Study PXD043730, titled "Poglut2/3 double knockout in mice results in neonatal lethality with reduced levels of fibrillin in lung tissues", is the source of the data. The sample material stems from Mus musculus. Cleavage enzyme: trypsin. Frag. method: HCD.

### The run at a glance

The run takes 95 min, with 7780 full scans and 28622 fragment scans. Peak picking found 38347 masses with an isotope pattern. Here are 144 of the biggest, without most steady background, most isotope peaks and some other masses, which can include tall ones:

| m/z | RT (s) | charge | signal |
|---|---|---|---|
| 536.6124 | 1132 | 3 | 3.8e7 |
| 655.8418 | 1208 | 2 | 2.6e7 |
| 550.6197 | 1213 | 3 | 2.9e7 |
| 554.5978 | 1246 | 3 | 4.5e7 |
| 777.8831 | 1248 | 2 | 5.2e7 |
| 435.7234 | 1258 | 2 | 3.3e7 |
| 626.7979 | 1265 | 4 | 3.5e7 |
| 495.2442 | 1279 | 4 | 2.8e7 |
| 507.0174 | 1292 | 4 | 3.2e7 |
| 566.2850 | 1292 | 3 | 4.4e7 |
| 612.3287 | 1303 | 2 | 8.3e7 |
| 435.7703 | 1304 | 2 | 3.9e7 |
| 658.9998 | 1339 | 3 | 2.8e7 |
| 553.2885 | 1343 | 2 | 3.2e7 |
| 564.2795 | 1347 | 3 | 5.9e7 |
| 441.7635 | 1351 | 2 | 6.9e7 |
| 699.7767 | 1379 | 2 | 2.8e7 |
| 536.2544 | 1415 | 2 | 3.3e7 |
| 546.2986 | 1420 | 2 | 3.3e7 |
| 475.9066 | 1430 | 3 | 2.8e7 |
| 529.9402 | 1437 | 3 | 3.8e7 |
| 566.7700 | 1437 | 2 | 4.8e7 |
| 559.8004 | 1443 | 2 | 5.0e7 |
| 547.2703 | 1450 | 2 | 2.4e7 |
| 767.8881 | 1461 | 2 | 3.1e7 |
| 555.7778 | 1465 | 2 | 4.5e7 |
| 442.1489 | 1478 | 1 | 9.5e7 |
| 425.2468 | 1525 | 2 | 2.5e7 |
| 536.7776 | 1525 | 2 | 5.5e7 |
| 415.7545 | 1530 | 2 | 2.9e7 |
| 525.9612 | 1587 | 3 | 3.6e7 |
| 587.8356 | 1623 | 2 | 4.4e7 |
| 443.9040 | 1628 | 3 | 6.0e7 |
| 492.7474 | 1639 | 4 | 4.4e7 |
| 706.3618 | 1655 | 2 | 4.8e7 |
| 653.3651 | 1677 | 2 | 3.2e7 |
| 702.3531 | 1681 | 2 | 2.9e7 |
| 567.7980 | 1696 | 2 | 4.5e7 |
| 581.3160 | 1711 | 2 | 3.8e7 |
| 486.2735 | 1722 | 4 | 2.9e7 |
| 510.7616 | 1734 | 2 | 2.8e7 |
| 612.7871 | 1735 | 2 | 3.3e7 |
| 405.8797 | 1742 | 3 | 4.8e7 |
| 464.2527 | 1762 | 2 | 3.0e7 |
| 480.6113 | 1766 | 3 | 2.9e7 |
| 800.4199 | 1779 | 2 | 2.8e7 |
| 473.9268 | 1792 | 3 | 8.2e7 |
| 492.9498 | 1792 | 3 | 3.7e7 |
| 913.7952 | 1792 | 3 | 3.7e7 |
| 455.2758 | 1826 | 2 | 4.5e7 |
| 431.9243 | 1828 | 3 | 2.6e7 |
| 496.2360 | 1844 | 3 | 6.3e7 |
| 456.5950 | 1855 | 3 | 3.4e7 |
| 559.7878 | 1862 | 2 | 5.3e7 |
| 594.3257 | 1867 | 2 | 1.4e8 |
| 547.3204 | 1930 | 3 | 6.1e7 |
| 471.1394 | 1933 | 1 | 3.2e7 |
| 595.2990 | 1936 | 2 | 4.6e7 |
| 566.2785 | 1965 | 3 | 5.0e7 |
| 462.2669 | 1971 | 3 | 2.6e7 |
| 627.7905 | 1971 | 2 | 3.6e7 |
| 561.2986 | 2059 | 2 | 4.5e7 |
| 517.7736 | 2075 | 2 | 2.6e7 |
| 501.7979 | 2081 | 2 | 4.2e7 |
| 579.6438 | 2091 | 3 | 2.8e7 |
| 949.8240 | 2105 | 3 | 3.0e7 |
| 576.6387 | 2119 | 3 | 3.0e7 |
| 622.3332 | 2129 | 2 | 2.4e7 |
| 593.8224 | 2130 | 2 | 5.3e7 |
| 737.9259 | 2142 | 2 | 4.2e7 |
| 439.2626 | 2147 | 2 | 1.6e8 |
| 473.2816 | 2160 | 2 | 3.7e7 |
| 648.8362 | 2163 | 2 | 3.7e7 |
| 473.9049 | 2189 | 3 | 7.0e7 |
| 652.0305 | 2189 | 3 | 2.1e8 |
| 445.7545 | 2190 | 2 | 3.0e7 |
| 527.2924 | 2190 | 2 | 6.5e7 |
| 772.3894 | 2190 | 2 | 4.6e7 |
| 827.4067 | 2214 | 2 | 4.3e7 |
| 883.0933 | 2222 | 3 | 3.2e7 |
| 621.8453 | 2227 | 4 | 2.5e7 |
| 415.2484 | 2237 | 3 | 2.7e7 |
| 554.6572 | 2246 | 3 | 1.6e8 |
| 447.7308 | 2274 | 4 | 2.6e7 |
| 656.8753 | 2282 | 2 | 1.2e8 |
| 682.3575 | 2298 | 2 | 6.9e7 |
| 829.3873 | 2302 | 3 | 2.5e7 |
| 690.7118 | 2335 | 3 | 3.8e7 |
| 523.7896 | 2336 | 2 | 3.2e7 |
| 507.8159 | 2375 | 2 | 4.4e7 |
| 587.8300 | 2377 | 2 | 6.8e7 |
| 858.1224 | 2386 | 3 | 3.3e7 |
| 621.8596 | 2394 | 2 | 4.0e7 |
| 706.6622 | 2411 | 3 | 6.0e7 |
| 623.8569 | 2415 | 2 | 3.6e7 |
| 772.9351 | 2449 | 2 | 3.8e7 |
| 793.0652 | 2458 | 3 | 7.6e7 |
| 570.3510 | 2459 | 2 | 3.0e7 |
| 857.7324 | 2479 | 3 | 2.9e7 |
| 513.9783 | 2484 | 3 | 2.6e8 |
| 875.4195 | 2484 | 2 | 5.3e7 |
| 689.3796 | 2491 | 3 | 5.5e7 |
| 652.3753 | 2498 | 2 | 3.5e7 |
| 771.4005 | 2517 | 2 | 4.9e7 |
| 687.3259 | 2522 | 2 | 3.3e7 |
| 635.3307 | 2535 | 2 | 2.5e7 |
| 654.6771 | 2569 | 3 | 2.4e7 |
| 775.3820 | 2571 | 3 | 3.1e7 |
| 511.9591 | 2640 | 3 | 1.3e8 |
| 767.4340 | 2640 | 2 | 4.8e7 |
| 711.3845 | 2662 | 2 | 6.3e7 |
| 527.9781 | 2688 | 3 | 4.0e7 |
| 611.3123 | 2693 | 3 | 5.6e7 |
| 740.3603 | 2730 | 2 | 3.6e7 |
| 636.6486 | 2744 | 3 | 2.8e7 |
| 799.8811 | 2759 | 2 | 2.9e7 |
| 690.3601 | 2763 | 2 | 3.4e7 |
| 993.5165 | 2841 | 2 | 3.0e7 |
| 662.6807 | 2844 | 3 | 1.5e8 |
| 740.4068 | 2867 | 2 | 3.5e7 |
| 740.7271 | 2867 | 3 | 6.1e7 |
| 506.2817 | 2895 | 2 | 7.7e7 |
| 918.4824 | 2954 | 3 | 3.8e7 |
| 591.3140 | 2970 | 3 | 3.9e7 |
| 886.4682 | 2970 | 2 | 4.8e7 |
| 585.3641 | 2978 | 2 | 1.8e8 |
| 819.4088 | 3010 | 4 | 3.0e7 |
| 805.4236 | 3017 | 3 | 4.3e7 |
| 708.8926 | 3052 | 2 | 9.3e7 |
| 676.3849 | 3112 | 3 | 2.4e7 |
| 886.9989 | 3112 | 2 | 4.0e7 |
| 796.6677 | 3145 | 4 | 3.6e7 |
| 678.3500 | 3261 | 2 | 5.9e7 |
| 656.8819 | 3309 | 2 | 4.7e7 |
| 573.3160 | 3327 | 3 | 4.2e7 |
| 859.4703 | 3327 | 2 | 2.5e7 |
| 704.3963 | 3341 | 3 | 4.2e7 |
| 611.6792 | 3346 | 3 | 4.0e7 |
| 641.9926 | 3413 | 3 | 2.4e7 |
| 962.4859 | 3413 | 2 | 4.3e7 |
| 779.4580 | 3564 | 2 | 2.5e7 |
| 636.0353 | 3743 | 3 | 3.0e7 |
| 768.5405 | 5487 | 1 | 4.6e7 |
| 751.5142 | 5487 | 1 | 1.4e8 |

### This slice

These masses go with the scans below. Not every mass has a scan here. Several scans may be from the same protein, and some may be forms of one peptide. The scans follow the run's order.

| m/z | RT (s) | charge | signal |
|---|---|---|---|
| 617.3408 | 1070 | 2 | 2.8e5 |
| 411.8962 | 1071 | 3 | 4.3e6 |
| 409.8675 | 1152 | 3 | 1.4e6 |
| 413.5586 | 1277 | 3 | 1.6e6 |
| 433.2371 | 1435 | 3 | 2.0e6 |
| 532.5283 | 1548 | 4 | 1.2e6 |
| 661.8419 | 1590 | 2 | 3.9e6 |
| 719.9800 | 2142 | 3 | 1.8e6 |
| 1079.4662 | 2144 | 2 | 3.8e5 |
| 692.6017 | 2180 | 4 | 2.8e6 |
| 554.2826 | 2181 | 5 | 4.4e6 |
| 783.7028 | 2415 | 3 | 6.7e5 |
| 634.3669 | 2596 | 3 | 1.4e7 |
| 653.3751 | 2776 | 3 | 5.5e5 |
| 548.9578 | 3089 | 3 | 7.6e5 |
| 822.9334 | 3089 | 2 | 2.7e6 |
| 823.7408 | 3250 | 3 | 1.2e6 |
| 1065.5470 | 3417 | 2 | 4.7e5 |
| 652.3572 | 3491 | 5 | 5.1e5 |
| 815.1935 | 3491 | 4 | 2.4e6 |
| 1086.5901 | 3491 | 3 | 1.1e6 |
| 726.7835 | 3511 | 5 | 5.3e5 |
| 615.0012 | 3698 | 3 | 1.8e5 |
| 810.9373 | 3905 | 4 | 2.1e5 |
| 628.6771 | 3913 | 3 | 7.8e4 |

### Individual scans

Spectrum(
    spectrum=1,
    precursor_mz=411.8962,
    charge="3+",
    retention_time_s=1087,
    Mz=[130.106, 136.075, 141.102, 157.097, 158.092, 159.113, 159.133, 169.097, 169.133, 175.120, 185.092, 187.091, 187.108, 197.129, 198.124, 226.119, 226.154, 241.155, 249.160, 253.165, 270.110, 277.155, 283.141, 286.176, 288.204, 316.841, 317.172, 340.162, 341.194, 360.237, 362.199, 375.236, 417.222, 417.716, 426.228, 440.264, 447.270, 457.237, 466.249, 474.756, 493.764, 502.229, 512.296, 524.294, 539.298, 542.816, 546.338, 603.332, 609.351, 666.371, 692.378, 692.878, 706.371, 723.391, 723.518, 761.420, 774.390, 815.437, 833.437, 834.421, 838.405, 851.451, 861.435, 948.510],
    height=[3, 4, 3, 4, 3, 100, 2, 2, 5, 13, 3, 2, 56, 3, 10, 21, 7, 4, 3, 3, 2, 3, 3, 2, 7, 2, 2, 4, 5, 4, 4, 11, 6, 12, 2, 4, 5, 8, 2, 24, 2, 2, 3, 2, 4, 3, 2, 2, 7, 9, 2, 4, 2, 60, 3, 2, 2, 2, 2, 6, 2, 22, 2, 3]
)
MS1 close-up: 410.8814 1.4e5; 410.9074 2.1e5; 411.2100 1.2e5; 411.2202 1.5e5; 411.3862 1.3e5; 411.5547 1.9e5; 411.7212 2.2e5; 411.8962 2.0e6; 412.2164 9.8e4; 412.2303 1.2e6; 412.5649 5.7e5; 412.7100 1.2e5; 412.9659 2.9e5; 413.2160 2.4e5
Peptide call: SVVPQGGPHSLR (very high, 99%)
Annotated peaks: y1-17 at 158.092 | a2 at 159.113 | b2-18 at 169.097 | internal-VP-28 at 169.133 | y1 at 175.120 | b2 at 187.108 | internal-VP at 197.129 | internal-PQ-28 at 198.124 | internal-PQ at 226.119 | internal-PQG at 283.141 | b3 at 286.176 | y2 at 288.204 | y9^3+ at 316.841 | internal-PQGG at 340.162 | y7^2+ at 362.199 | y3 at 375.236 | y8-18^2+ at 417.222 | y8-17^2+ at 417.716 | y8^2+ at 426.228 | y9^2+ at 474.756 | y4 at 512.296 | y10^2+ at 524.294 | y5 at 609.351 | y6 at 666.371 | y7-17 at 706.371 | y7 at 723.391 | y8-18 at 833.437 | y8-17 at 834.421 | y8 at 851.451 | y9 at 948.510

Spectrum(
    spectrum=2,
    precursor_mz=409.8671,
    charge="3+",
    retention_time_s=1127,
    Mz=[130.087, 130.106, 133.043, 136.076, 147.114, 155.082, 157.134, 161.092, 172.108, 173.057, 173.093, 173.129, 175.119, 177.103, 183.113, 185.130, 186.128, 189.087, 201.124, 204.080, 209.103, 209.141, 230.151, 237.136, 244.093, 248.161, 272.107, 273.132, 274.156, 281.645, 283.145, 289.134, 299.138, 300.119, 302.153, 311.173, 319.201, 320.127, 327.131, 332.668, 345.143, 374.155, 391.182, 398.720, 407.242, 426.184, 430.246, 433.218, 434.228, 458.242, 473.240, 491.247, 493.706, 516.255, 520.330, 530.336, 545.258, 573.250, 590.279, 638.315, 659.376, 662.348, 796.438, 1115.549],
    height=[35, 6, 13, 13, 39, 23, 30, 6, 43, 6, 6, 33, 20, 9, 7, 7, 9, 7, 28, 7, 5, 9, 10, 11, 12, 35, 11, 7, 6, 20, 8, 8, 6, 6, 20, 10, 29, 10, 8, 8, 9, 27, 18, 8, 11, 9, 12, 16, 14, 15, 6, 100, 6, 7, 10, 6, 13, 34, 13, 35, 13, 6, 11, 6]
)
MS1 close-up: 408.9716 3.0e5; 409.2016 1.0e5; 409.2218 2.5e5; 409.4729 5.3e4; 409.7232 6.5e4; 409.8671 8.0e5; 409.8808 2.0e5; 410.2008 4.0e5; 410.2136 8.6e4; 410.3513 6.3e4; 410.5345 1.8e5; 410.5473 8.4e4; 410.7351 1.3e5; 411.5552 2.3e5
Peptide call: C[Carbamidomethyl]KPGFFGDATK (very high, 99%)
Annotated peaks: y1-17 at 130.087 | a1 at 133.043 | y1 at 147.114 | internal-PG at 155.082 | internal-GD at 173.057 | internal-AT at 173.093 | y4-17^2+ at 209.103 | y2-18 at 230.151 | internal-GDA at 244.093 | y2 at 248.161 | b2-17 at 272.107 | b2 at 289.134 | internal-PGF at 302.153 | y3 at 319.201 | internal-FGD at 320.127 | internal-GDAT at 345.143 | b4-17 at 426.184 | internal-KPGF at 430.246 | y4 at 434.228 | y5-18 at 473.240 | y5 at 491.247 | b5-17 at 573.250 | b5 at 590.279 | y6 at 638.315

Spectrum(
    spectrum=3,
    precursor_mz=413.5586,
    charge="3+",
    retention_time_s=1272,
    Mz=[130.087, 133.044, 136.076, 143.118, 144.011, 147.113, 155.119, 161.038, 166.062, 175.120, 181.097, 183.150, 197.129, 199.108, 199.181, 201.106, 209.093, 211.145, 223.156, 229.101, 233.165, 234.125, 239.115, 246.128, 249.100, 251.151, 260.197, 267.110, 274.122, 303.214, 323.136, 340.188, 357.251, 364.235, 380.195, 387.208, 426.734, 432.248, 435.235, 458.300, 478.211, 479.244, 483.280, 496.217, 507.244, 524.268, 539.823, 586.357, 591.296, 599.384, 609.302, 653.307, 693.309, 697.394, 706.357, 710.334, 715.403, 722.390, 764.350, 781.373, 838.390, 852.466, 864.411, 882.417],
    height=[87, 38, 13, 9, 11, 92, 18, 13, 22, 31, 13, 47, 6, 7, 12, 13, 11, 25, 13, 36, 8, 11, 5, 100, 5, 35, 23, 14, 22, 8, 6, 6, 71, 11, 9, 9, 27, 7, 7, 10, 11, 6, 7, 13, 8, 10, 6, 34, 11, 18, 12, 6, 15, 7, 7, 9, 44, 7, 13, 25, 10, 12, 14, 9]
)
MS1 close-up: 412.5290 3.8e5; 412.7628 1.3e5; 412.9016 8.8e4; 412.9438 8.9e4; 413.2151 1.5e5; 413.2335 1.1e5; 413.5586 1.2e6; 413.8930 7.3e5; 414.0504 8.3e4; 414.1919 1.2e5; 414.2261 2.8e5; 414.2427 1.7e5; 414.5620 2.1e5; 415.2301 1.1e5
Peptide call: C[Carbamidomethyl]LIHEGATPIK (very high, 99%)
Annotated peaks: y1-17 at 130.087 | a1 at 133.044 | y1 at 147.113 | internal-TP-18 at 181.097 | internal-PI-28 at 183.150 | internal-TP at 199.108 | internal-PI at 211.145 | internal-IH-28 at 223.156 | internal-HE-28 at 239.115 | a2 at 246.128 | internal-HE-18 at 249.100 | internal-IH at 251.151 | y2 at 260.197 | internal-HE at 267.110 | b2 at 274.122 | y3 at 357.251 | internal-LIH at 364.235 | internal-IHE at 380.195 | b3 at 387.208 | y8^2+ at 426.734 | y4 at 458.300 | y9^2+ at 483.280 | b4 at 524.268 | y10^2+ at 539.823 | y6 at 586.357 | b5 at 653.307 | y7-18 at 697.394 | b6 at 710.334 | y7 at 715.403 | b7 at 781.373 | y8 at 852.466 | b8-18 at 864.411 | b8 at 882.417

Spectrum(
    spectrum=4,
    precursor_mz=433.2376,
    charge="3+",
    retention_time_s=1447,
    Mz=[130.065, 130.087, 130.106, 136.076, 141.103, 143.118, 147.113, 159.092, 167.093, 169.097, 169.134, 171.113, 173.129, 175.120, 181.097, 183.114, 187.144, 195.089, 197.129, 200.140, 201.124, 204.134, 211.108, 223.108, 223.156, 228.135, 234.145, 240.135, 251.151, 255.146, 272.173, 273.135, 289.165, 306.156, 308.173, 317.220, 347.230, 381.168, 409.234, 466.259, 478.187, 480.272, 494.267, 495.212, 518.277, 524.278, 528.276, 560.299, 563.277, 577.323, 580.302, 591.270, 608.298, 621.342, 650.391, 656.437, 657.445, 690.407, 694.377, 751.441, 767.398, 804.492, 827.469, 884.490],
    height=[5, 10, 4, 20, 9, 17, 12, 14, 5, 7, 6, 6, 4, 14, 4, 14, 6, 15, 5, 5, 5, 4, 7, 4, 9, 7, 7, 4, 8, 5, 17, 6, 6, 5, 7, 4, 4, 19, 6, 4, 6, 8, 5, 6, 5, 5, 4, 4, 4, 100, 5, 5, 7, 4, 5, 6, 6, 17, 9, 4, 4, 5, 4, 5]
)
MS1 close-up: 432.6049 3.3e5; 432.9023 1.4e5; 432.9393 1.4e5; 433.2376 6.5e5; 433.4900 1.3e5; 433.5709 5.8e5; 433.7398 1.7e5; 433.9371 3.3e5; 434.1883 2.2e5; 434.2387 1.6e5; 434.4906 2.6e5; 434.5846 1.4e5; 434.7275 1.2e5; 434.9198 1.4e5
Peptide call: LNWGHIPAHPR (very high, 99%)
Annotated peaks: internal-PA-28 at 141.103 | Imm-W at 159.092 | internal-GH-28 at 167.093 | internal-PA at 169.097 | y1 at 175.120 | internal-GH at 195.089 | a2 at 200.140 | b2-17 at 211.108 | internal-HI-28 at 223.156 | b2 at 228.135 | internal-HI at 251.151 | y2-17 at 255.146 | y2 at 272.173 | y5^2+ at 289.165 | internal-PAH at 306.156 | internal-GHI at 308.173 | internal-WGH at 381.168 | y3 at 409.234 | y4 at 480.272 | internal-NWGH at 495.212 | y5-17 at 560.299 | y5 at 577.323 | a5 at 580.302 | b5-17 at 591.270 | b5 at 608.298 | y6 at 690.407 | y7 at 827.469 | y8 at 884.490

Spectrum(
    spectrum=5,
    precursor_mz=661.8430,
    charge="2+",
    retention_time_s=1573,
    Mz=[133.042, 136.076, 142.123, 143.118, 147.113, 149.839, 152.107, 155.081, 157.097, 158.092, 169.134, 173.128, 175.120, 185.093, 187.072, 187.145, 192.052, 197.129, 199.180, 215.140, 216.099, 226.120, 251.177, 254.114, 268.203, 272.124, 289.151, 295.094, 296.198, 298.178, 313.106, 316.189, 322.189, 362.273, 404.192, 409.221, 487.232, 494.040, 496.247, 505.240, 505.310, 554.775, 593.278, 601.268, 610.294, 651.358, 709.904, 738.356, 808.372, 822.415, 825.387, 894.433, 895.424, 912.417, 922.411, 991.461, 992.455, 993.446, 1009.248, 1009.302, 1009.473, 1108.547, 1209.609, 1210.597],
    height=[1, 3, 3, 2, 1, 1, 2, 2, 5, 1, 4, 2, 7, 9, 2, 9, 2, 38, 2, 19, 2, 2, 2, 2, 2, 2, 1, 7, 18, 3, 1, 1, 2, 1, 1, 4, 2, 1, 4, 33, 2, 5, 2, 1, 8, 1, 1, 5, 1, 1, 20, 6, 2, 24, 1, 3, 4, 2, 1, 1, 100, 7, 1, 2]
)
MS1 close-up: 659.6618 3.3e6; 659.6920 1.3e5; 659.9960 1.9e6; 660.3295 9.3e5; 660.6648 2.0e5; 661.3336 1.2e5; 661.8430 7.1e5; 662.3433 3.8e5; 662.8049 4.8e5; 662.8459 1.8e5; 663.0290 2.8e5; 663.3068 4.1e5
Peptide call: LTVPSSQNSSFR (very high, 99%)
Annotated peaks: internal-PS-28 at 157.097 | y1-17 at 158.092 | y1 at 175.120 | internal-PS at 185.093 | a2 at 187.145 | b2-18 at 197.129 | b2 at 215.140 | internal-SQ at 216.099 | internal-PSS-18 at 254.114 | internal-PSS at 272.124 | b3-18 at 296.198 | internal-TVP at 298.178 | y2 at 322.189 | y7-18^2+ at 404.192 | y3 at 409.221 | y9^2+ at 505.240 | y10^2+ at 554.775 | y5 at 610.294 | y6 at 738.356 | y7 at 825.387 | y8 at 912.417 | y9-18 at 991.461 | y9-17 at 992.455 | y9 at 1009.473 | y10 at 1108.547

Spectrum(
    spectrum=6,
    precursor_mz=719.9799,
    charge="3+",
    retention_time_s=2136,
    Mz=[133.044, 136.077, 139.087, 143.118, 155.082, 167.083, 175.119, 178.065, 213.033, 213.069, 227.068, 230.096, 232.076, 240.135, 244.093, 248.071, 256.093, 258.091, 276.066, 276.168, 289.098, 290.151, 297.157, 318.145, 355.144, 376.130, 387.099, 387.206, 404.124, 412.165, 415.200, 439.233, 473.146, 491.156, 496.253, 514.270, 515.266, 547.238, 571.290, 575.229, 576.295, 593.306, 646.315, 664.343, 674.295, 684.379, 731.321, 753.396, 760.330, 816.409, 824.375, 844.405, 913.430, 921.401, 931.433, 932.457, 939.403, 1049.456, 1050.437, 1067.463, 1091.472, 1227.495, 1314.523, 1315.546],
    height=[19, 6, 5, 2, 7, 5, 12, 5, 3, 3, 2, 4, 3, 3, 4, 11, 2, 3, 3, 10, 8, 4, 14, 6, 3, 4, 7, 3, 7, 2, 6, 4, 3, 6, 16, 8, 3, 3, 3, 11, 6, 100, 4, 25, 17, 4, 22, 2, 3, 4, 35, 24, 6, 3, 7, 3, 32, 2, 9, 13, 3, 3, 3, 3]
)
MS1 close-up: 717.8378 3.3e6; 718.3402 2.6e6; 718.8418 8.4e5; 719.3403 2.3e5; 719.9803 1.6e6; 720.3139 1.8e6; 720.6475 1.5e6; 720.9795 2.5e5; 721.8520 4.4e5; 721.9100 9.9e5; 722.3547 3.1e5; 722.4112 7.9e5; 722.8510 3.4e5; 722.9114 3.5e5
Peptide call: C[Carbamidomethyl]PPGYVGLSC[Carbamidomethyl]QDC[Carbamidomethyl]APGYTR (very high, 99%)
Annotated peaks: a1 at 133.044 | Imm-Y at 136.077 | internal-PG at 155.082 | y1 at 175.119 | a2 at 230.096 | internal-C[Carbamidomethyl]A at 232.076 | internal-QD at 244.093 | internal-SC[Carbamidomethyl] at 248.071 | b2 at 258.091 | internal-DC[Carbamidomethyl] at 276.066 | y2 at 276.168 | internal-C[Carbamidomethyl]Q at 289.098 | y5^2+ at 297.157 | internal-PGY at 318.145 | b3 at 355.144 | internal-SC[Carbamidomethyl]Q at 376.130 | internal-C[Carbamidomethyl]QD at 404.124 | b4 at 412.165 | internal-PPGY at 415.200 | y3 at 439.233 | internal-SC[Carbamidomethyl]QD at 491.156 | y4 at 496.253 | internal-PPGYV at 514.270 | a5 at 547.238 | internal-PPGYVG at 571.290 | b5 at 575.229 | y5 at 593.306 | y6 at 664.343 | b6 at 674.295 | b7 at 731.321 | a8 at 816.409 | y7 at 824.375 | b8 at 844.405 | b9-18 at 913.430 | b9 at 931.433 | y8 at 939.403 | y9-18 at 1049.456 | y9-17 at 1050.437 | y9 at 1067.463 | b10 at 1091.472 | y10 at 1227.495 | y11 at 1314.523

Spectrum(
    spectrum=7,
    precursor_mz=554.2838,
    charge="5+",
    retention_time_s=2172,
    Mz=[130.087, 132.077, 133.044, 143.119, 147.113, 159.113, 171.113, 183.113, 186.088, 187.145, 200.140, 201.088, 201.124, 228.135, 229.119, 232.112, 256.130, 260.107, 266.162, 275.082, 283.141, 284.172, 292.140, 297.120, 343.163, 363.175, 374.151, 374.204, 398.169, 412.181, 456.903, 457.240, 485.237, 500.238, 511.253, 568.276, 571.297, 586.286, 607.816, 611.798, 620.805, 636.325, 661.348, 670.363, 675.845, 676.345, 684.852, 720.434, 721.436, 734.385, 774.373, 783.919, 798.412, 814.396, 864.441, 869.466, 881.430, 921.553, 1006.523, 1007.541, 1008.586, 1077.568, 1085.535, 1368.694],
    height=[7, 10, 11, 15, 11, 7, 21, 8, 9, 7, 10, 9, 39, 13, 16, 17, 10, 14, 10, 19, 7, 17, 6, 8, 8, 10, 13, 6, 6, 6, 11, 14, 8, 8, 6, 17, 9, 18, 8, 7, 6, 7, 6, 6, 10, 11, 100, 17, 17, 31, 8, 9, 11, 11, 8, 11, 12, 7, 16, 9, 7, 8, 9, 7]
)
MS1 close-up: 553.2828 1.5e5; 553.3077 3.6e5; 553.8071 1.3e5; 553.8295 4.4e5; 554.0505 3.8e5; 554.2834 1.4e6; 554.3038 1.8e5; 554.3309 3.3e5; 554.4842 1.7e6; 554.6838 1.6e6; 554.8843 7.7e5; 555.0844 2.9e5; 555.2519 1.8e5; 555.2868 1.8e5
Peptide call: VAEGQTLDLNC[Carbamidomethyl]VVPGHAHAQVTWHK (very high, 99%)
Annotated peaks: y1-17 at 130.087 | Imm-C(cam) at 133.044 | a2 at 143.119 | y1 at 147.113 | b2 at 171.113 | internal-VT-18 at 183.113 | internal-GQ at 186.088 | internal-LN-28 at 200.140 | internal-AE at 201.088 | internal-VT at 201.124 | internal-LN at 228.135 | internal-LD at 229.119 | internal-C[Carbamidomethyl]V-28 at 232.112 | internal-C[Carbamidomethyl]V at 260.107 | y2-18 at 266.162 | internal-NC[Carbamidomethyl] at 275.082 | y2 at 284.172 | internal-PGH at 292.140 | internal-DLN at 343.163 | internal-PGHA at 363.175 | internal-NC[Carbamidomethyl]V at 374.151 | y12^3+ at 456.903 | a5 at 457.240 | b5 at 485.237 | internal-PGHAH at 500.238 | b6-18 at 568.276 | y4 at 571.297 | b6 at 586.286 | y10^2+ at 607.816 | y11^2+ at 636.325 | y5 at 670.363 | y12-18^2+ at 675.845 | y12-17^2+ at 676.345 | y12^2+ at 684.852 | y13^2+ at 734.385 | y14^2+ at 783.919 | b8 at 814.396 | y7 at 869.466 | b17^2+ at 881.430 | y8 at 1006.523 | y9 at 1077.568 | y12 at 1368.694

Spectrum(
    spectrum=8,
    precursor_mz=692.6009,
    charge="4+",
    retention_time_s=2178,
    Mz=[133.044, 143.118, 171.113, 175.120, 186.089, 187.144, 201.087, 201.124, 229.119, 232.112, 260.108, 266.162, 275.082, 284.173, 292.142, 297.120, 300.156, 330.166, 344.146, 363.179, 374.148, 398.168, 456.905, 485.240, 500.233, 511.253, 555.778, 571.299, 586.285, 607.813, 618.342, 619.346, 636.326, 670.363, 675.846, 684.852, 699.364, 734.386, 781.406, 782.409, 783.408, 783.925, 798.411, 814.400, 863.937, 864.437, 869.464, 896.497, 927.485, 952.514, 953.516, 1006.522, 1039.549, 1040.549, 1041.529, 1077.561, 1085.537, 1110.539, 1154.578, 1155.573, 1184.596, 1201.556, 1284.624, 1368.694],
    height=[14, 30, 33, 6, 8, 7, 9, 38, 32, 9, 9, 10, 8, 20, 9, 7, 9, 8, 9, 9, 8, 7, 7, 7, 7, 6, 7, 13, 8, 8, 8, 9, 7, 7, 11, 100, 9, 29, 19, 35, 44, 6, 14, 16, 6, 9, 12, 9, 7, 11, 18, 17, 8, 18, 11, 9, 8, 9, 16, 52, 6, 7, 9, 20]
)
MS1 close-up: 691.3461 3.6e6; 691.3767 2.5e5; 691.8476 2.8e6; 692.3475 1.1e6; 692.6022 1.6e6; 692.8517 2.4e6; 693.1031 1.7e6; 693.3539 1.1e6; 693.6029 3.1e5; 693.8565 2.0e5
Same neutral mass as scan 7, in a different charge state and at about the same time. Recurring here: that scan's y9, y10^2+, y11^2+, y12, y12^2+, y12^3+, y13^2+ and y14^2+.
Peptide call: VAEGQTLDLNC[Carbamidomethyl]VVPGHAHAQVTWHK (very high, 99%)
Annotated peaks: Imm-C(cam) at 133.044 | a2 at 143.118 | b2 at 171.113 | internal-GQ at 186.089 | internal-AE at 201.087 | internal-VT at 201.124 | internal-LD at 229.119 | internal-C[Carbamidomethyl]V-28 at 232.112 | internal-C[Carbamidomethyl]V at 260.108 | y2-18 at 266.162 | internal-NC[Carbamidomethyl] at 275.082 | y2 at 284.173 | internal-PGH at 292.142 | b3 at 300.156 | internal-TLD at 330.166 | internal-PGHA at 363.179 | internal-NC[Carbamidomethyl]V at 374.148 | y12^3+ at 456.905 | b5 at 485.240 | y4 at 571.299 | b6 at 586.285 | y10^2+ at 607.813 | y11^2+ at 636.326 | y5 at 670.363 | y12-18^2+ at 675.846 | y12^2+ at 684.852 | b7 at 699.364 | y13^2+ at 734.386 | y6-17 at 781.406 | y14^2+ at 783.925 | b8 at 814.400 | y15^2+ at 863.937 | y15^2+ M+1 at 864.437 | y7 at 869.464 | b9 at 927.485 | y8 at 1006.522 | b10 at 1041.529 | y9 at 1077.561 | b11 at 1201.556 | y12 at 1368.694

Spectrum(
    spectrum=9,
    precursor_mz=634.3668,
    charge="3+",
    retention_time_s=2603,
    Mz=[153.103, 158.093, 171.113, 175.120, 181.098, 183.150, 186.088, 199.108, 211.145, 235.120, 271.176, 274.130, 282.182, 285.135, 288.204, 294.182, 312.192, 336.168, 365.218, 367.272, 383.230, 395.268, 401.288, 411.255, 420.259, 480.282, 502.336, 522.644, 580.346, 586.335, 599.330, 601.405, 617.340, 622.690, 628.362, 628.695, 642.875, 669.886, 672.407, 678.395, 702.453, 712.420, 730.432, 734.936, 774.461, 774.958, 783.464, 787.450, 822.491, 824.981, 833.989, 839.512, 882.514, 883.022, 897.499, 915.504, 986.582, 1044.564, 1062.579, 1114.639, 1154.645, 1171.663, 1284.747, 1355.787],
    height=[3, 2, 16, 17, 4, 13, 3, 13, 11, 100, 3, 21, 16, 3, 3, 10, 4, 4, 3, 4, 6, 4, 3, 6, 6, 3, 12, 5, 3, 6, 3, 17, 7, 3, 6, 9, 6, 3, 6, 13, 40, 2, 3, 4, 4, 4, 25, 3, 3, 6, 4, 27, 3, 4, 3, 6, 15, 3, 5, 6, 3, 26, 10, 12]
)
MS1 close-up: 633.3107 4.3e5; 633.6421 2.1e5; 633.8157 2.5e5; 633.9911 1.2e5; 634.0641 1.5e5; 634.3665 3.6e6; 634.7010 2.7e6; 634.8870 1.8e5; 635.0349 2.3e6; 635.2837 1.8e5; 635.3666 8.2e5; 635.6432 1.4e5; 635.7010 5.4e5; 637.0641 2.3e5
Peptide call: HPTPLALGQFHTVTLLR (very high, 99%)
Annotated peaks: y1-17 at 158.093 | internal-LG at 171.113 | y1 at 175.120 | internal-PT-18 at 181.098 | internal-PL-28 at 183.150 | internal-GQ at 186.088 | internal-PT at 199.108 | internal-PL at 211.145 | b2 at 235.120 | y2-17 at 271.176 | internal-PLA at 282.182 | internal-FH at 285.135 | y2 at 288.204 | internal-TPL-18 at 294.182 | internal-TPL at 312.192 | b3 at 336.168 | internal-TPLA at 383.230 | internal-PLAL at 395.268 | y3 at 401.288 | y7-18^2+ at 411.255 | y7^2+ at 420.259 | internal-PTPLA at 480.282 | y4 at 502.336 | y14^3+ at 522.644 | internal-PLALGQ at 580.346 | y10^2+ at 586.335 | b6-18 at 599.330 | y5 at 601.405 | b6 at 617.340 | parent-18^3+ at 628.362 | parent-17^3+ at 628.695 | y11^2+ at 642.875 | y12-17^2+ at 669.886 | y12^2+ at 678.395 | y6 at 702.453 | b7-18 at 712.420 | b7 at 730.432 | y13^2+ at 734.936 | y14-18^2+ at 774.461 | y14-18^2+ M+1 at 774.958 | y14^2+ at 783.464 | b8 at 787.450 | y7-17 at 822.491 | y15-18^2+ at 824.981 | y15^2+ at 833.989 | y7 at 839.512 | y16^2+ at 882.514 | y16^2+ M+1 at 883.022 | b9-18 at 897.499 | b9 at 915.504 | y8 at 986.582 | b10-18 at 1044.564 | b10 at 1062.579 | y9 at 1114.639 | y10-17 at 1154.645 | y10 at 1171.663 | y11 at 1284.747 | y12 at 1355.787

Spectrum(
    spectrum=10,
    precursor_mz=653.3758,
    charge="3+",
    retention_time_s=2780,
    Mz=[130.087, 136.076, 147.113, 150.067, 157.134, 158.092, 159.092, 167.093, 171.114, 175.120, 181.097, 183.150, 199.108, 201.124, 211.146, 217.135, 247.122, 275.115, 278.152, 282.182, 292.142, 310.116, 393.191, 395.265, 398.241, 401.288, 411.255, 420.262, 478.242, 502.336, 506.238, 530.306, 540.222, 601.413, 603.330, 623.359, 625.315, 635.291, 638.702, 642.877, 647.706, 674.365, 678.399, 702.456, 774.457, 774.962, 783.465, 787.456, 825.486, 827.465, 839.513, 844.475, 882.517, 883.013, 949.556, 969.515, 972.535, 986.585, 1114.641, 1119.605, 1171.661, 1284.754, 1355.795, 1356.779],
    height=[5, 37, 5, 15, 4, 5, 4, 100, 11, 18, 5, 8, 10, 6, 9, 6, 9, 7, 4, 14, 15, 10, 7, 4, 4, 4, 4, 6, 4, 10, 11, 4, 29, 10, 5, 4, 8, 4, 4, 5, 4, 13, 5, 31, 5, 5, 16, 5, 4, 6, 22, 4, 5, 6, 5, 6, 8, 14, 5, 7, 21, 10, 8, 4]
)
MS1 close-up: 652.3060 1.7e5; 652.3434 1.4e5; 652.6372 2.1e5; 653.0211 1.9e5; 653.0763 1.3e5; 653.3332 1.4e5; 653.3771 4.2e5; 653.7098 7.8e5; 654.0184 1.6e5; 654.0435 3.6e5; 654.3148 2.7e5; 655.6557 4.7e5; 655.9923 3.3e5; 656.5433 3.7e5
Compared with scan 9, this peptide measures about 57.03 Da heavier. The peaks in common include scan 9's y9, y10, y11, y11^2+, y12, y12^2+, y14^2+ and y16^2+. Shifted by that mass: that scan's b2 to 292.142, b3 to 393.191, b6 to 674.365, b7 to 787.456, b8 to 844.475.
Peptide call: H[Carbamidomethyl]PTPLALGQFHTVTLLR (moderate, 70%); [Carbamidomethyl]-HPTPLALGQFHTVTLLR (very low, 15%)
Annotated peaks, assuming the first: y1-17 at 158.092 | a1 at 167.093 | internal-LG at 171.114 | y1 at 175.120 | internal-PT-18 at 181.097 | internal-PL-28 at 183.150 | internal-PT at 199.108 | internal-TV at 201.124 | internal-PL at 211.146 | internal-PLA at 282.182 | b2 at 292.142 | b3 at 393.191 | internal-PLAL at 395.265 | y3 at 401.288 | y7-18^2+ at 411.255 | y7^2+ at 420.262 | y4 at 502.336 | y5 at 601.413 | b5 at 603.330 | y11^2+ at 642.877 | parent-17^3+ at 647.706 | b6 at 674.365 | y12^2+ at 678.399 | y6 at 702.456 | y14-18^2+ at 774.457 | y14-17^2+ at 774.962 | y14^2+ at 783.465 | b7 at 787.456 | y15-17^2+ at 825.486 | y7 at 839.513 | b8 at 844.475 | y16^2+ at 882.517 | y16^2+ M+1 at 883.013 | b9 at 972.535 | y8 at 986.585 | y9 at 1114.641 | b10 at 1119.605 | y10 at 1171.661 | y11 at 1284.754 | y12 at 1355.795

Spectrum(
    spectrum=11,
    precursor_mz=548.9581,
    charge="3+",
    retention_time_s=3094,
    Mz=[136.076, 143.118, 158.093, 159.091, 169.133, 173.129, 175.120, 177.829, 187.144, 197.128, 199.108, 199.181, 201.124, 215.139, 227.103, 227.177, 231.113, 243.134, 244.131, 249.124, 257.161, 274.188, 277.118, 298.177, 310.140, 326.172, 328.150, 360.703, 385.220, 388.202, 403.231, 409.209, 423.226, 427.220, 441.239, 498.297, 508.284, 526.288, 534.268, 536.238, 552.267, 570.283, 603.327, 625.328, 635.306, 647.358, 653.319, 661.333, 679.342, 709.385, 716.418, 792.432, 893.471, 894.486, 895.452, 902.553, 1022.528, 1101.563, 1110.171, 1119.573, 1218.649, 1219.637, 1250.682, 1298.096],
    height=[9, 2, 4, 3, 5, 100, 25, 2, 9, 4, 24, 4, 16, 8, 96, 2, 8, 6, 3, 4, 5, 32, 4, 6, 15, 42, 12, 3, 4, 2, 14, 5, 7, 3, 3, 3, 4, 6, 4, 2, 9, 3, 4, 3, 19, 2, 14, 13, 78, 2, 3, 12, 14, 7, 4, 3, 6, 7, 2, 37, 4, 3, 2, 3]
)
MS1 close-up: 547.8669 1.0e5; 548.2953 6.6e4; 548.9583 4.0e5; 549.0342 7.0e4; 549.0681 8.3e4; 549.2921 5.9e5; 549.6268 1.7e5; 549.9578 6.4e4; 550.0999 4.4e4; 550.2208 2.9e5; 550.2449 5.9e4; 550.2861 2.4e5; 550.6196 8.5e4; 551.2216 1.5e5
Peptide call: SLPEVPETIEFEVR (very high, 99%)
Annotated peaks: y1-17 at 158.093 | internal-VP-28 at 169.133 | a2 at 173.129 | y1 at 175.120 | internal-TI-28 at 187.144 | internal-VP at 197.128 | internal-PE-28 at 199.108 | b2 at 201.124 | internal-TI at 215.139 | internal-PE at 227.103 | internal-IE at 243.134 | internal-EF-28 at 249.124 | y2-17 at 257.161 | y2 at 274.188 | internal-EF at 277.118 | b3 at 298.177 | internal-PET-18 at 310.140 | internal-PEV at 326.172 | internal-PET at 328.150 | y3-18 at 385.220 | y6-17^2+ at 388.202 | y3 at 403.231 | b4-18 at 409.209 | internal-PEVP at 423.226 | b4 at 427.220 | internal-PETI at 441.239 | a5 at 498.297 | b5 at 526.288 | internal-PEVPE at 552.267 | internal-PETIE at 570.283 | internal-PEVPET at 653.319 | y5-18 at 661.333 | y5 at 679.342 | y6 at 792.432 | y7 at 893.471 | y8 at 1022.528 | y9-18 at 1101.563 | y9 at 1119.573 | y10 at 1218.649

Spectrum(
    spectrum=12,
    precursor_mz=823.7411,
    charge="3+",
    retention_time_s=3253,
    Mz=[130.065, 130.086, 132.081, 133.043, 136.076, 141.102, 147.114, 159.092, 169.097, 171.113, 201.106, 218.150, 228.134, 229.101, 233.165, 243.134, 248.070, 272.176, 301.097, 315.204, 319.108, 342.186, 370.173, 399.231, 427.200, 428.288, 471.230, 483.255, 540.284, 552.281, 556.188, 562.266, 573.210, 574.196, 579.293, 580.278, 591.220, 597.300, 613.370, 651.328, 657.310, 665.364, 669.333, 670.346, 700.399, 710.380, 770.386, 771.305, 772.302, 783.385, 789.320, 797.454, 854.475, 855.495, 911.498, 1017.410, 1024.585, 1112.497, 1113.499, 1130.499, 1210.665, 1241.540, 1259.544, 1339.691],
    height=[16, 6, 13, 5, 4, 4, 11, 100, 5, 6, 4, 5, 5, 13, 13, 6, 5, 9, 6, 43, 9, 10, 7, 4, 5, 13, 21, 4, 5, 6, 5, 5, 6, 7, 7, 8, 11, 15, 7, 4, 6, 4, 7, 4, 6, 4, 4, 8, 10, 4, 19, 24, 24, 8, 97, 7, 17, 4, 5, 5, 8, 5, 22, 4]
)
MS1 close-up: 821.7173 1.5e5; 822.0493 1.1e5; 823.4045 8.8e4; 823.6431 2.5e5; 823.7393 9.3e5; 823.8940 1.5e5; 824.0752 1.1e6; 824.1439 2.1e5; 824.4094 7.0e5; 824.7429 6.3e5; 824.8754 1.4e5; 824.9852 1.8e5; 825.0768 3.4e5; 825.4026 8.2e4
Peptide call: C[Carbamidomethyl]SATGNPTPMLEWIGGPSGQLPAK (very high, 99%)
Annotated peaks: y1-17 at 130.086 | a1 at 133.043 | internal-PA-28 at 141.102 | y1 at 147.114 | Imm-W at 159.092 | internal-PA at 169.097 | internal-IG at 171.113 | internal-PM-28 at 201.106 | y2 at 218.150 | internal-IGG at 228.134 | internal-PM at 229.101 | internal-LE at 243.134 | b2 at 248.070 | b3-18 at 301.097 | y3 at 315.204 | b3 at 319.108 | y7-17^2+ at 342.186 | internal-TGNP at 370.173 | y8^2+ at 399.231 | internal-PTPM at 427.200 | y4 at 428.288 | internal-PMLE at 471.230 | internal-PSGQL at 483.255 | internal-PTPML at 540.284 | b6-18 at 573.210 | b6-17 at 574.196 | b6 at 591.220 | y6 at 613.370 | internal-PMLEW at 657.310 | internal-PTPMLE at 669.333 | y7 at 700.399 | b8-18 at 771.305 | b8-17 at 772.302 | b8 at 789.320 | y8 at 797.454 | y9 at 854.475 | y10 at 911.498 | b10 at 1017.410 | y11 at 1024.585 | b11-18 at 1112.497 | b11-18 M+1 at 1113.499 | b11 at 1130.499 | y12 at 1210.665 | b12-18 at 1241.540 | b12 at 1259.544 | y13 at 1339.691

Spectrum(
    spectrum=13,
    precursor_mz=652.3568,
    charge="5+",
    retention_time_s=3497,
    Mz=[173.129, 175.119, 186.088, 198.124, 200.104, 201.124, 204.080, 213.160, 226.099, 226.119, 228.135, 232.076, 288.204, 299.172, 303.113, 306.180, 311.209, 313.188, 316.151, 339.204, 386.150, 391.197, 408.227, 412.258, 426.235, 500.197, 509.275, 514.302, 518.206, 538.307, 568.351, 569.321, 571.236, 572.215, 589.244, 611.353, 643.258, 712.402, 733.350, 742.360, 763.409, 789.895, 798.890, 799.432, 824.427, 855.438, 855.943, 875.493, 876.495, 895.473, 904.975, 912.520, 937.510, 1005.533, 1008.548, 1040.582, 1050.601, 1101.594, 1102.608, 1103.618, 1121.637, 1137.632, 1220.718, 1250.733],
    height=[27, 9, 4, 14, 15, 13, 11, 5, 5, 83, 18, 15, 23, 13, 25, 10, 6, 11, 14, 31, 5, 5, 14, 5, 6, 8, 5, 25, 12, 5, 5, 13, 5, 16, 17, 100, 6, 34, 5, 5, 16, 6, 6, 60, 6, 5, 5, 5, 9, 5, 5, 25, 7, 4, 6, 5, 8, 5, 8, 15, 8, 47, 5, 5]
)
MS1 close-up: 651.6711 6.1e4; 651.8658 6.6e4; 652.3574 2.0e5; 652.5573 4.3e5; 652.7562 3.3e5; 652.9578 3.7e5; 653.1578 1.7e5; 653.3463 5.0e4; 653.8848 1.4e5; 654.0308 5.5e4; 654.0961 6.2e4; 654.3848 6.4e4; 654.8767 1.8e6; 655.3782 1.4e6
Peptide call: C[Carbamidomethyl]AATNAAGTTQSHVLLLVQALPQISTPPEIR (very high, 99%)
Annotated peaks: internal-IS-28 at 173.129 | y1 at 175.119 | internal-NA at 186.088 | internal-PQ-28 at 198.124 | internal-QA at 200.104 | internal-IS at 201.124 | a2 at 204.080 | internal-VL at 213.160 | internal-PQ at 226.119 | internal-VQ at 228.135 | b2 at 232.076 | y2 at 288.204 | internal-VQA at 299.172 | b3 at 303.113 | y5^2+ at 306.180 | internal-QAL at 313.188 | internal-LPQ at 339.204 | b4-18 at 386.150 | internal-LVQA at 412.258 | internal-PQIS at 426.235 | b5-18 at 500.197 | y4 at 514.302 | b5 at 518.206 | y10^2+ at 569.321 | b6-18 at 571.236 | b6-17 at 572.215 | b6 at 589.244 | y5 at 611.353 | b7-17 at 643.258 | y6 at 712.402 | b15-18^2+ at 733.350 | b15^2+ at 742.360 | b16-18^2+ at 789.895 | b16^2+ at 798.890 | y7 at 799.432 | b17^2+ at 855.438 | b17^2+ M+1 at 855.943 | b18^2+ at 904.975 | y8 at 912.520 | y9 at 1040.582 | y10 at 1137.632 | y22^2+ at 1220.718

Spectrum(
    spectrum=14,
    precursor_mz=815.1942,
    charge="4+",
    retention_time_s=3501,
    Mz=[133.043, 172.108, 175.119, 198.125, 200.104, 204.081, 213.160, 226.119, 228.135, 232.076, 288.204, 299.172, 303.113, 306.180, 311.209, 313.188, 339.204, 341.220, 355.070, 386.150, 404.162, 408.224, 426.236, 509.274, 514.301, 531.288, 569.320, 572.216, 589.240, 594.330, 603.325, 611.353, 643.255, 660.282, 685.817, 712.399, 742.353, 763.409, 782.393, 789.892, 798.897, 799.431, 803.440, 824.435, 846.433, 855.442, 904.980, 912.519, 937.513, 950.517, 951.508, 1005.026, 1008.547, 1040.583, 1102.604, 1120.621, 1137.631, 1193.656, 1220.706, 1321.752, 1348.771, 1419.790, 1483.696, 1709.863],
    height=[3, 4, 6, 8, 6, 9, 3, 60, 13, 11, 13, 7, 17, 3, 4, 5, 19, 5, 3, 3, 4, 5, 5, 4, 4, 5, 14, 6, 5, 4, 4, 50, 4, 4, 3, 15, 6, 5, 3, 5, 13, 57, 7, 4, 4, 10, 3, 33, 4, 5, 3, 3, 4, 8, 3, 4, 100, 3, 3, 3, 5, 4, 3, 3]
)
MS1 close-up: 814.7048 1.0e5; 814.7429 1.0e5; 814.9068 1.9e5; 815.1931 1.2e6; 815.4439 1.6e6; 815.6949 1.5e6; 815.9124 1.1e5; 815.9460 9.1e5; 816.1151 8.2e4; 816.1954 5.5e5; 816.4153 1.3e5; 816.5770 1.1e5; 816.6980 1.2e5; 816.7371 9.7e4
The same neutral mass as scan 13, in a different charge state and at about the same time. The peaks in common include that scan's y5^2+, y6, y7, y8, y9, y10, y10^2+ and y22^2+.
Peptide call: C[Carbamidomethyl]AATNAAGTTQSHVLLLVQALPQISTPPEIR (very high, 99%)
Annotated peaks: a1 at 133.043 | internal-QA-28 at 172.108 | y1 at 175.119 | internal-PQ-28 at 198.125 | internal-QA at 200.104 | a2 at 204.081 | internal-VL at 213.160 | internal-PQ at 226.119 | internal-VQ at 228.135 | b2 at 232.076 | y2 at 288.204 | internal-VQA at 299.172 | b3 at 303.113 | y5^2+ at 306.180 | internal-QAL at 313.188 | internal-LPQ at 339.204 | internal-LVQ at 341.220 | b4-18 at 386.150 | b4 at 404.162 | internal-PQIS at 426.236 | y4 at 514.301 | y10^2+ at 569.320 | b6-17 at 572.216 | b6 at 589.240 | y5-17 at 594.330 | y5 at 611.353 | b7-17 at 643.255 | b7 at 660.282 | b14^2+ at 685.817 | y6 at 712.399 | b15^2+ at 742.353 | b16-18^2+ at 789.892 | b16^2+ at 798.897 | y7 at 799.431 | b17-18^2+ at 846.433 | b17^2+ at 855.442 | b18^2+ at 904.980 | y8 at 912.519 | y9 at 1040.583 | y10 at 1137.631 | y22^2+ at 1220.706 | y12 at 1321.752 | b15 at 1483.696 | b17 at 1709.863

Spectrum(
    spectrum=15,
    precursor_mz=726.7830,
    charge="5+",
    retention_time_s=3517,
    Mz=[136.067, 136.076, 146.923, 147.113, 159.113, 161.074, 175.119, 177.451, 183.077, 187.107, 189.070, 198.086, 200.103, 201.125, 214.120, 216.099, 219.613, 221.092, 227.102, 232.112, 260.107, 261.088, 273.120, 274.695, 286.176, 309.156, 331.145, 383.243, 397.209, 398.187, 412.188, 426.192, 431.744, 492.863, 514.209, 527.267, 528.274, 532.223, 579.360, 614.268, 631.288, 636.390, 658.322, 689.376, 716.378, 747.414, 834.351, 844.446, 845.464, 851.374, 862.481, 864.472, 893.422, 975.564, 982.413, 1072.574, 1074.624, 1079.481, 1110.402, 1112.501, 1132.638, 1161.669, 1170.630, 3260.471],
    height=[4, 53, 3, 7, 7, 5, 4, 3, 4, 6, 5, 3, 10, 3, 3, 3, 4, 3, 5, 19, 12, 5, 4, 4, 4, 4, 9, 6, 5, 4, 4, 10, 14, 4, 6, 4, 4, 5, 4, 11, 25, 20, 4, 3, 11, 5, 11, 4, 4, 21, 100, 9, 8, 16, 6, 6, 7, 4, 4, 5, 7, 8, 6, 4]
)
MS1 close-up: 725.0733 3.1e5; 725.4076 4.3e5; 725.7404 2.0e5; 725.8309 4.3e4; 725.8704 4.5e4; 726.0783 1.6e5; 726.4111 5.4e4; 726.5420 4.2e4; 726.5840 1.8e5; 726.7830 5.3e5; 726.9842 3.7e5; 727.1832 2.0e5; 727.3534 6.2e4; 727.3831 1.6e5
Peptide call: C[Carbamidomethyl]VASNVYGMAQSVVNLSVHGPPTVSVLPEGPVHVK at M+1 (high, 85%); something unlisted (very low, 15%)
Annotated peaks: Imm-Y at 136.076 | y1 at 147.113 | internal-SV-28 at 159.113 | internal-GM-28 at 161.074 | internal-SV at 187.107 | internal-GM at 189.070 | internal-QS-18 at 198.086 | internal-AQ at 200.103 | internal-LS at 201.125 | internal-NV at 214.120 | internal-QS at 216.099 | internal-YG at 221.092 | internal-PE at 227.102 | a2 at 232.112 | b2 at 260.107 | internal-ASN at 273.120 | internal-SVV at 286.176 | b3 at 331.145 | y3 at 383.243 | internal-LPEG at 397.209 | y8^2+ at 431.744 | b5-18 at 514.209 | b5 at 532.223 | y5 at 579.360 | b6-17 at 614.268 | b6 at 631.288 | y6 at 636.390 | y7-18 at 747.414 | b8-17 at 834.351 | b8 at 851.374 | y8 at 862.481 | y9 at 975.564 | b9 at 982.413 | y10 at 1074.624 | y11 at 1161.669

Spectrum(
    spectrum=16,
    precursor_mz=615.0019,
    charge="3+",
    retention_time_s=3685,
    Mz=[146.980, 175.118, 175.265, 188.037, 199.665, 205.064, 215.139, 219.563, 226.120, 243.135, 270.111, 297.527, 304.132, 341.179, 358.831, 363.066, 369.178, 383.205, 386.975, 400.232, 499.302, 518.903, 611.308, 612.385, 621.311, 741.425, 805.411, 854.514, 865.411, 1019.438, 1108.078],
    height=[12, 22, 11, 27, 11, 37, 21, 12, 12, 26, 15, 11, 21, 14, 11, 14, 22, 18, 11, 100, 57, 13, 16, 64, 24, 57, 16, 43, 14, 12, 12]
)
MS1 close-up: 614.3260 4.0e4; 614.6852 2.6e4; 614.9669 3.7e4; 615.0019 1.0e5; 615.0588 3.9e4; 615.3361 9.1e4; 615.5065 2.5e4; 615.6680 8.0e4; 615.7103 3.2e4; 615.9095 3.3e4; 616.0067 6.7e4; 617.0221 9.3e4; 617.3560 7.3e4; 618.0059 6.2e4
Peptide call: GM[Oxidation]VFGIPDGVLELVPQR (very high, 99%)
Annotated peaks: y1 at 175.118 | b2 at 205.064 | internal-LE-28 at 215.139 | internal-PQ at 226.120 | internal-LE at 243.135 | internal-PDG at 270.111 | b3 at 304.132 | internal-PDGV at 369.178 | y3-17 at 383.205 | y3 at 400.232 | y4 at 499.302 | internal-PDGVLE at 611.308 | y5 at 612.385 | b6 at 621.311 | y6 at 741.425 | y7 at 854.514

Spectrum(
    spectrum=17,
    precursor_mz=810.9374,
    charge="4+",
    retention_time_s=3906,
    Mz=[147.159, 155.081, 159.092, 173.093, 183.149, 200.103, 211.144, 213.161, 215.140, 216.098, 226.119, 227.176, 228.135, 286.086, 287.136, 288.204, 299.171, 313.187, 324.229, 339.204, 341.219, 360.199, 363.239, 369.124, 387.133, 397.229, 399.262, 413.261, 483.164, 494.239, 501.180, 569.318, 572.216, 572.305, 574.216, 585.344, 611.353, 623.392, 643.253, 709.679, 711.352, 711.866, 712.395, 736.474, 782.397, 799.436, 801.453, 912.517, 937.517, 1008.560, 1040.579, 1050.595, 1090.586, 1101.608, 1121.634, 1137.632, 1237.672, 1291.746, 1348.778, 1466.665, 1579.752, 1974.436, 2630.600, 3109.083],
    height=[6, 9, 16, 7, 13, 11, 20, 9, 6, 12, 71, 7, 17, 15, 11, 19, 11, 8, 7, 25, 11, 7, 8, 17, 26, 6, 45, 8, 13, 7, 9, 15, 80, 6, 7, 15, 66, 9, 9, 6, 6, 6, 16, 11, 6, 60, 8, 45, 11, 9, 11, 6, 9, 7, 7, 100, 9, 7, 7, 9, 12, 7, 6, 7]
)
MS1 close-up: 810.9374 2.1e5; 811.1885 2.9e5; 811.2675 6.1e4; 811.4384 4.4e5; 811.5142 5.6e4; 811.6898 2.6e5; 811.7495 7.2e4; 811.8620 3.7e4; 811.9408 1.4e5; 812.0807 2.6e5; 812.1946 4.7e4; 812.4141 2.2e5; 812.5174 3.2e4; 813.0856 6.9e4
Peptide call: C[Pyro-carbamidomethyl]AATNAAGTTQSHVLLLVQALPQISTPPEIR (low, 40%); something unlisted (low, 60%)
Annotated peaks: internal-AT-18 at 155.081 | internal-AT at 173.093 | internal-LP-28 at 183.149 | internal-QA at 200.103 | internal-LP at 211.144 | internal-VL at 213.161 | internal-TN at 216.098 | internal-PQ at 226.119 | internal-LL at 227.176 | internal-VQ at 228.135 | b3 at 286.086 | internal-ATN at 287.136 | y2 at 288.204 | internal-VQA at 299.171 | internal-QAL at 313.187 | internal-LPQ at 339.204 | internal-LVQ at 341.219 | b4-18 at 369.124 | b4 at 387.133 | b5-18 at 483.164 | b5 at 501.180 | y10^2+ at 569.318 | b6 at 572.216 | y5 at 611.353 | b7 at 643.253 | y6 at 712.395 | y7-17 at 782.397 | y7 at 799.436 | y8 at 912.517 | y9 at 1040.579 | y10 at 1137.632 | b15 at 1466.665 | b16 at 1579.752

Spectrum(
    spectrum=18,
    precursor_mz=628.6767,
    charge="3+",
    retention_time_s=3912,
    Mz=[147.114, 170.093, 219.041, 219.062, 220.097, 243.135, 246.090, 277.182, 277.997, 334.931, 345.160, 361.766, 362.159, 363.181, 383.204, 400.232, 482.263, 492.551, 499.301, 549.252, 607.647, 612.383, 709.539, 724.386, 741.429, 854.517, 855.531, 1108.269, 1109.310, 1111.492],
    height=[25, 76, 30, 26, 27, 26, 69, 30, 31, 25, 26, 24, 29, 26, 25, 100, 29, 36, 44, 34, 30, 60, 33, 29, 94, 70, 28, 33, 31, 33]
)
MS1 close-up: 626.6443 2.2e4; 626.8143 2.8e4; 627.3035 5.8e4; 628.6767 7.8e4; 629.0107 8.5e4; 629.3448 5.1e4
Relative to scan 16, this peptide measures about 41.02 Da heavier. Shared peaks include scan 16's y3, y4, y5, y6 and y7. Moved by the same mass: that scan's b2 to 246.090, b3 to 345.160.
Peptide call: [Carbamidomethyl]-GMVFGIPDGVLELVPQR (moderate, 75%); something unlisted (very low, 25%)
Annotated peaks: internal-LE at 243.135 | b2 at 246.090 | b3 at 345.160 | y3-17 at 383.204 | y3 at 400.232 | internal-PDGVL at 482.263 | y4 at 499.301 | b5 at 549.252 | y5 at 612.383 | y6 at 741.429 | y7 at 854.517

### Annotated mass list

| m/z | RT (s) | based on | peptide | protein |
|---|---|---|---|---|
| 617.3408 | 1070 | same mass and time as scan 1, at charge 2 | SVVPQGGPHSLR | Hspg2 |
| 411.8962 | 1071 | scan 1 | SVVPQGGPHSLR | Hspg2 |
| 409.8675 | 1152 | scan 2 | C[Carbamidomethyl]KPGFFGDATK | Hspg2 |
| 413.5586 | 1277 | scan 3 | C[Carbamidomethyl]LIHEGATPIK | a variant or close relative of Hspg2 |
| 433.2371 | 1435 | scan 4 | LNWGHIPAHPR | Hspg2 |
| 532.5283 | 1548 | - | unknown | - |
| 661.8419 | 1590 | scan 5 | LTVPSSQNSSFR | Hspg2 |
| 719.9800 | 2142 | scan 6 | C[Carbamidomethyl]PPGYVGLSC[Carbamidomethyl]QDC[Carbamidomethyl]APGYTR | Hspg2 |
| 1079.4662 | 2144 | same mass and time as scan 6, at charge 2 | C[Carbamidomethyl]PPGYVGLSC[Carbamidomethyl]QDC[Carbamidomethyl]APGYTR | Hspg2 |
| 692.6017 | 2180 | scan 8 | VAEGQTLDLNC[Carbamidomethyl]VVPGHAHAQVTWHK | Hspg2 |
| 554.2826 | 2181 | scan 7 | VAEGQTLDLNC[Carbamidomethyl]VVPGHAHAQVTWHK | Hspg2 |
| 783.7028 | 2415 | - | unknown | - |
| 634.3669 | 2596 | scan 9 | HPTPLALGQFHTVTLLR | Hspg2 |
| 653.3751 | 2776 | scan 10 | H[Carbamidomethyl]PTPLALGQFHTVTLLR (site uncertain) | Hspg2 |
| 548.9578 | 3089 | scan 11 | SLPEVPETIEFEVR | Hspg2 |
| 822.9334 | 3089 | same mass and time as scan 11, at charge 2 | SLPEVPETIEFEVR | Hspg2 |
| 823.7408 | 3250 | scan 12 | C[Carbamidomethyl]SATGNPTPMLEWIGGPSGQLPAK | Hspg2 |
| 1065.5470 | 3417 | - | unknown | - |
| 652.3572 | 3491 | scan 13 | C[Carbamidomethyl]AATNAAGTTQSHVLLLVQALPQISTPPEIR | Hspg2 |
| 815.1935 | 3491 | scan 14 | C[Carbamidomethyl]AATNAAGTTQSHVLLLVQALPQISTPPEIR | Hspg2 |
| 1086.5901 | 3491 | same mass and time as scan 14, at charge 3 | C[Carbamidomethyl]AATNAAGTTQSHVLLLVQALPQISTPPEIR | Hspg2 |
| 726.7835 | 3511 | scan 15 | C[Carbamidomethyl]VASNVYGMAQSVVNLSVHGPPTVSVLPEGPVHVK at M+1 | Hspg2 |
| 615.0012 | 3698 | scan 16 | GM[Oxidation]VFGIPDGVLELVPQR | Hspg2 |
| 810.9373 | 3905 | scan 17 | C[Pyro-carbamidomethyl]AATNAAGTTQSHVLLLVQALPQISTPPEIR (only a guess) | Hspg2, if the peptide is right |
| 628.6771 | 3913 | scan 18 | [Carbamidomethyl]-GMVFGIPDGVLELVPQR (uncertain) | Hspg2, if the peptide is right |

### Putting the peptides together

- Scans 1, 2, 3, 4, 5, 6, 7, 8, 9, 10, 11, 12, 13, 14, 15 and 16: 13 peptides of Basement membrane-specific heparan sulfate proteoglycan core protein (Hspg2, Q05793) or of its close relatives. Scans 17 and 18 may belong here too.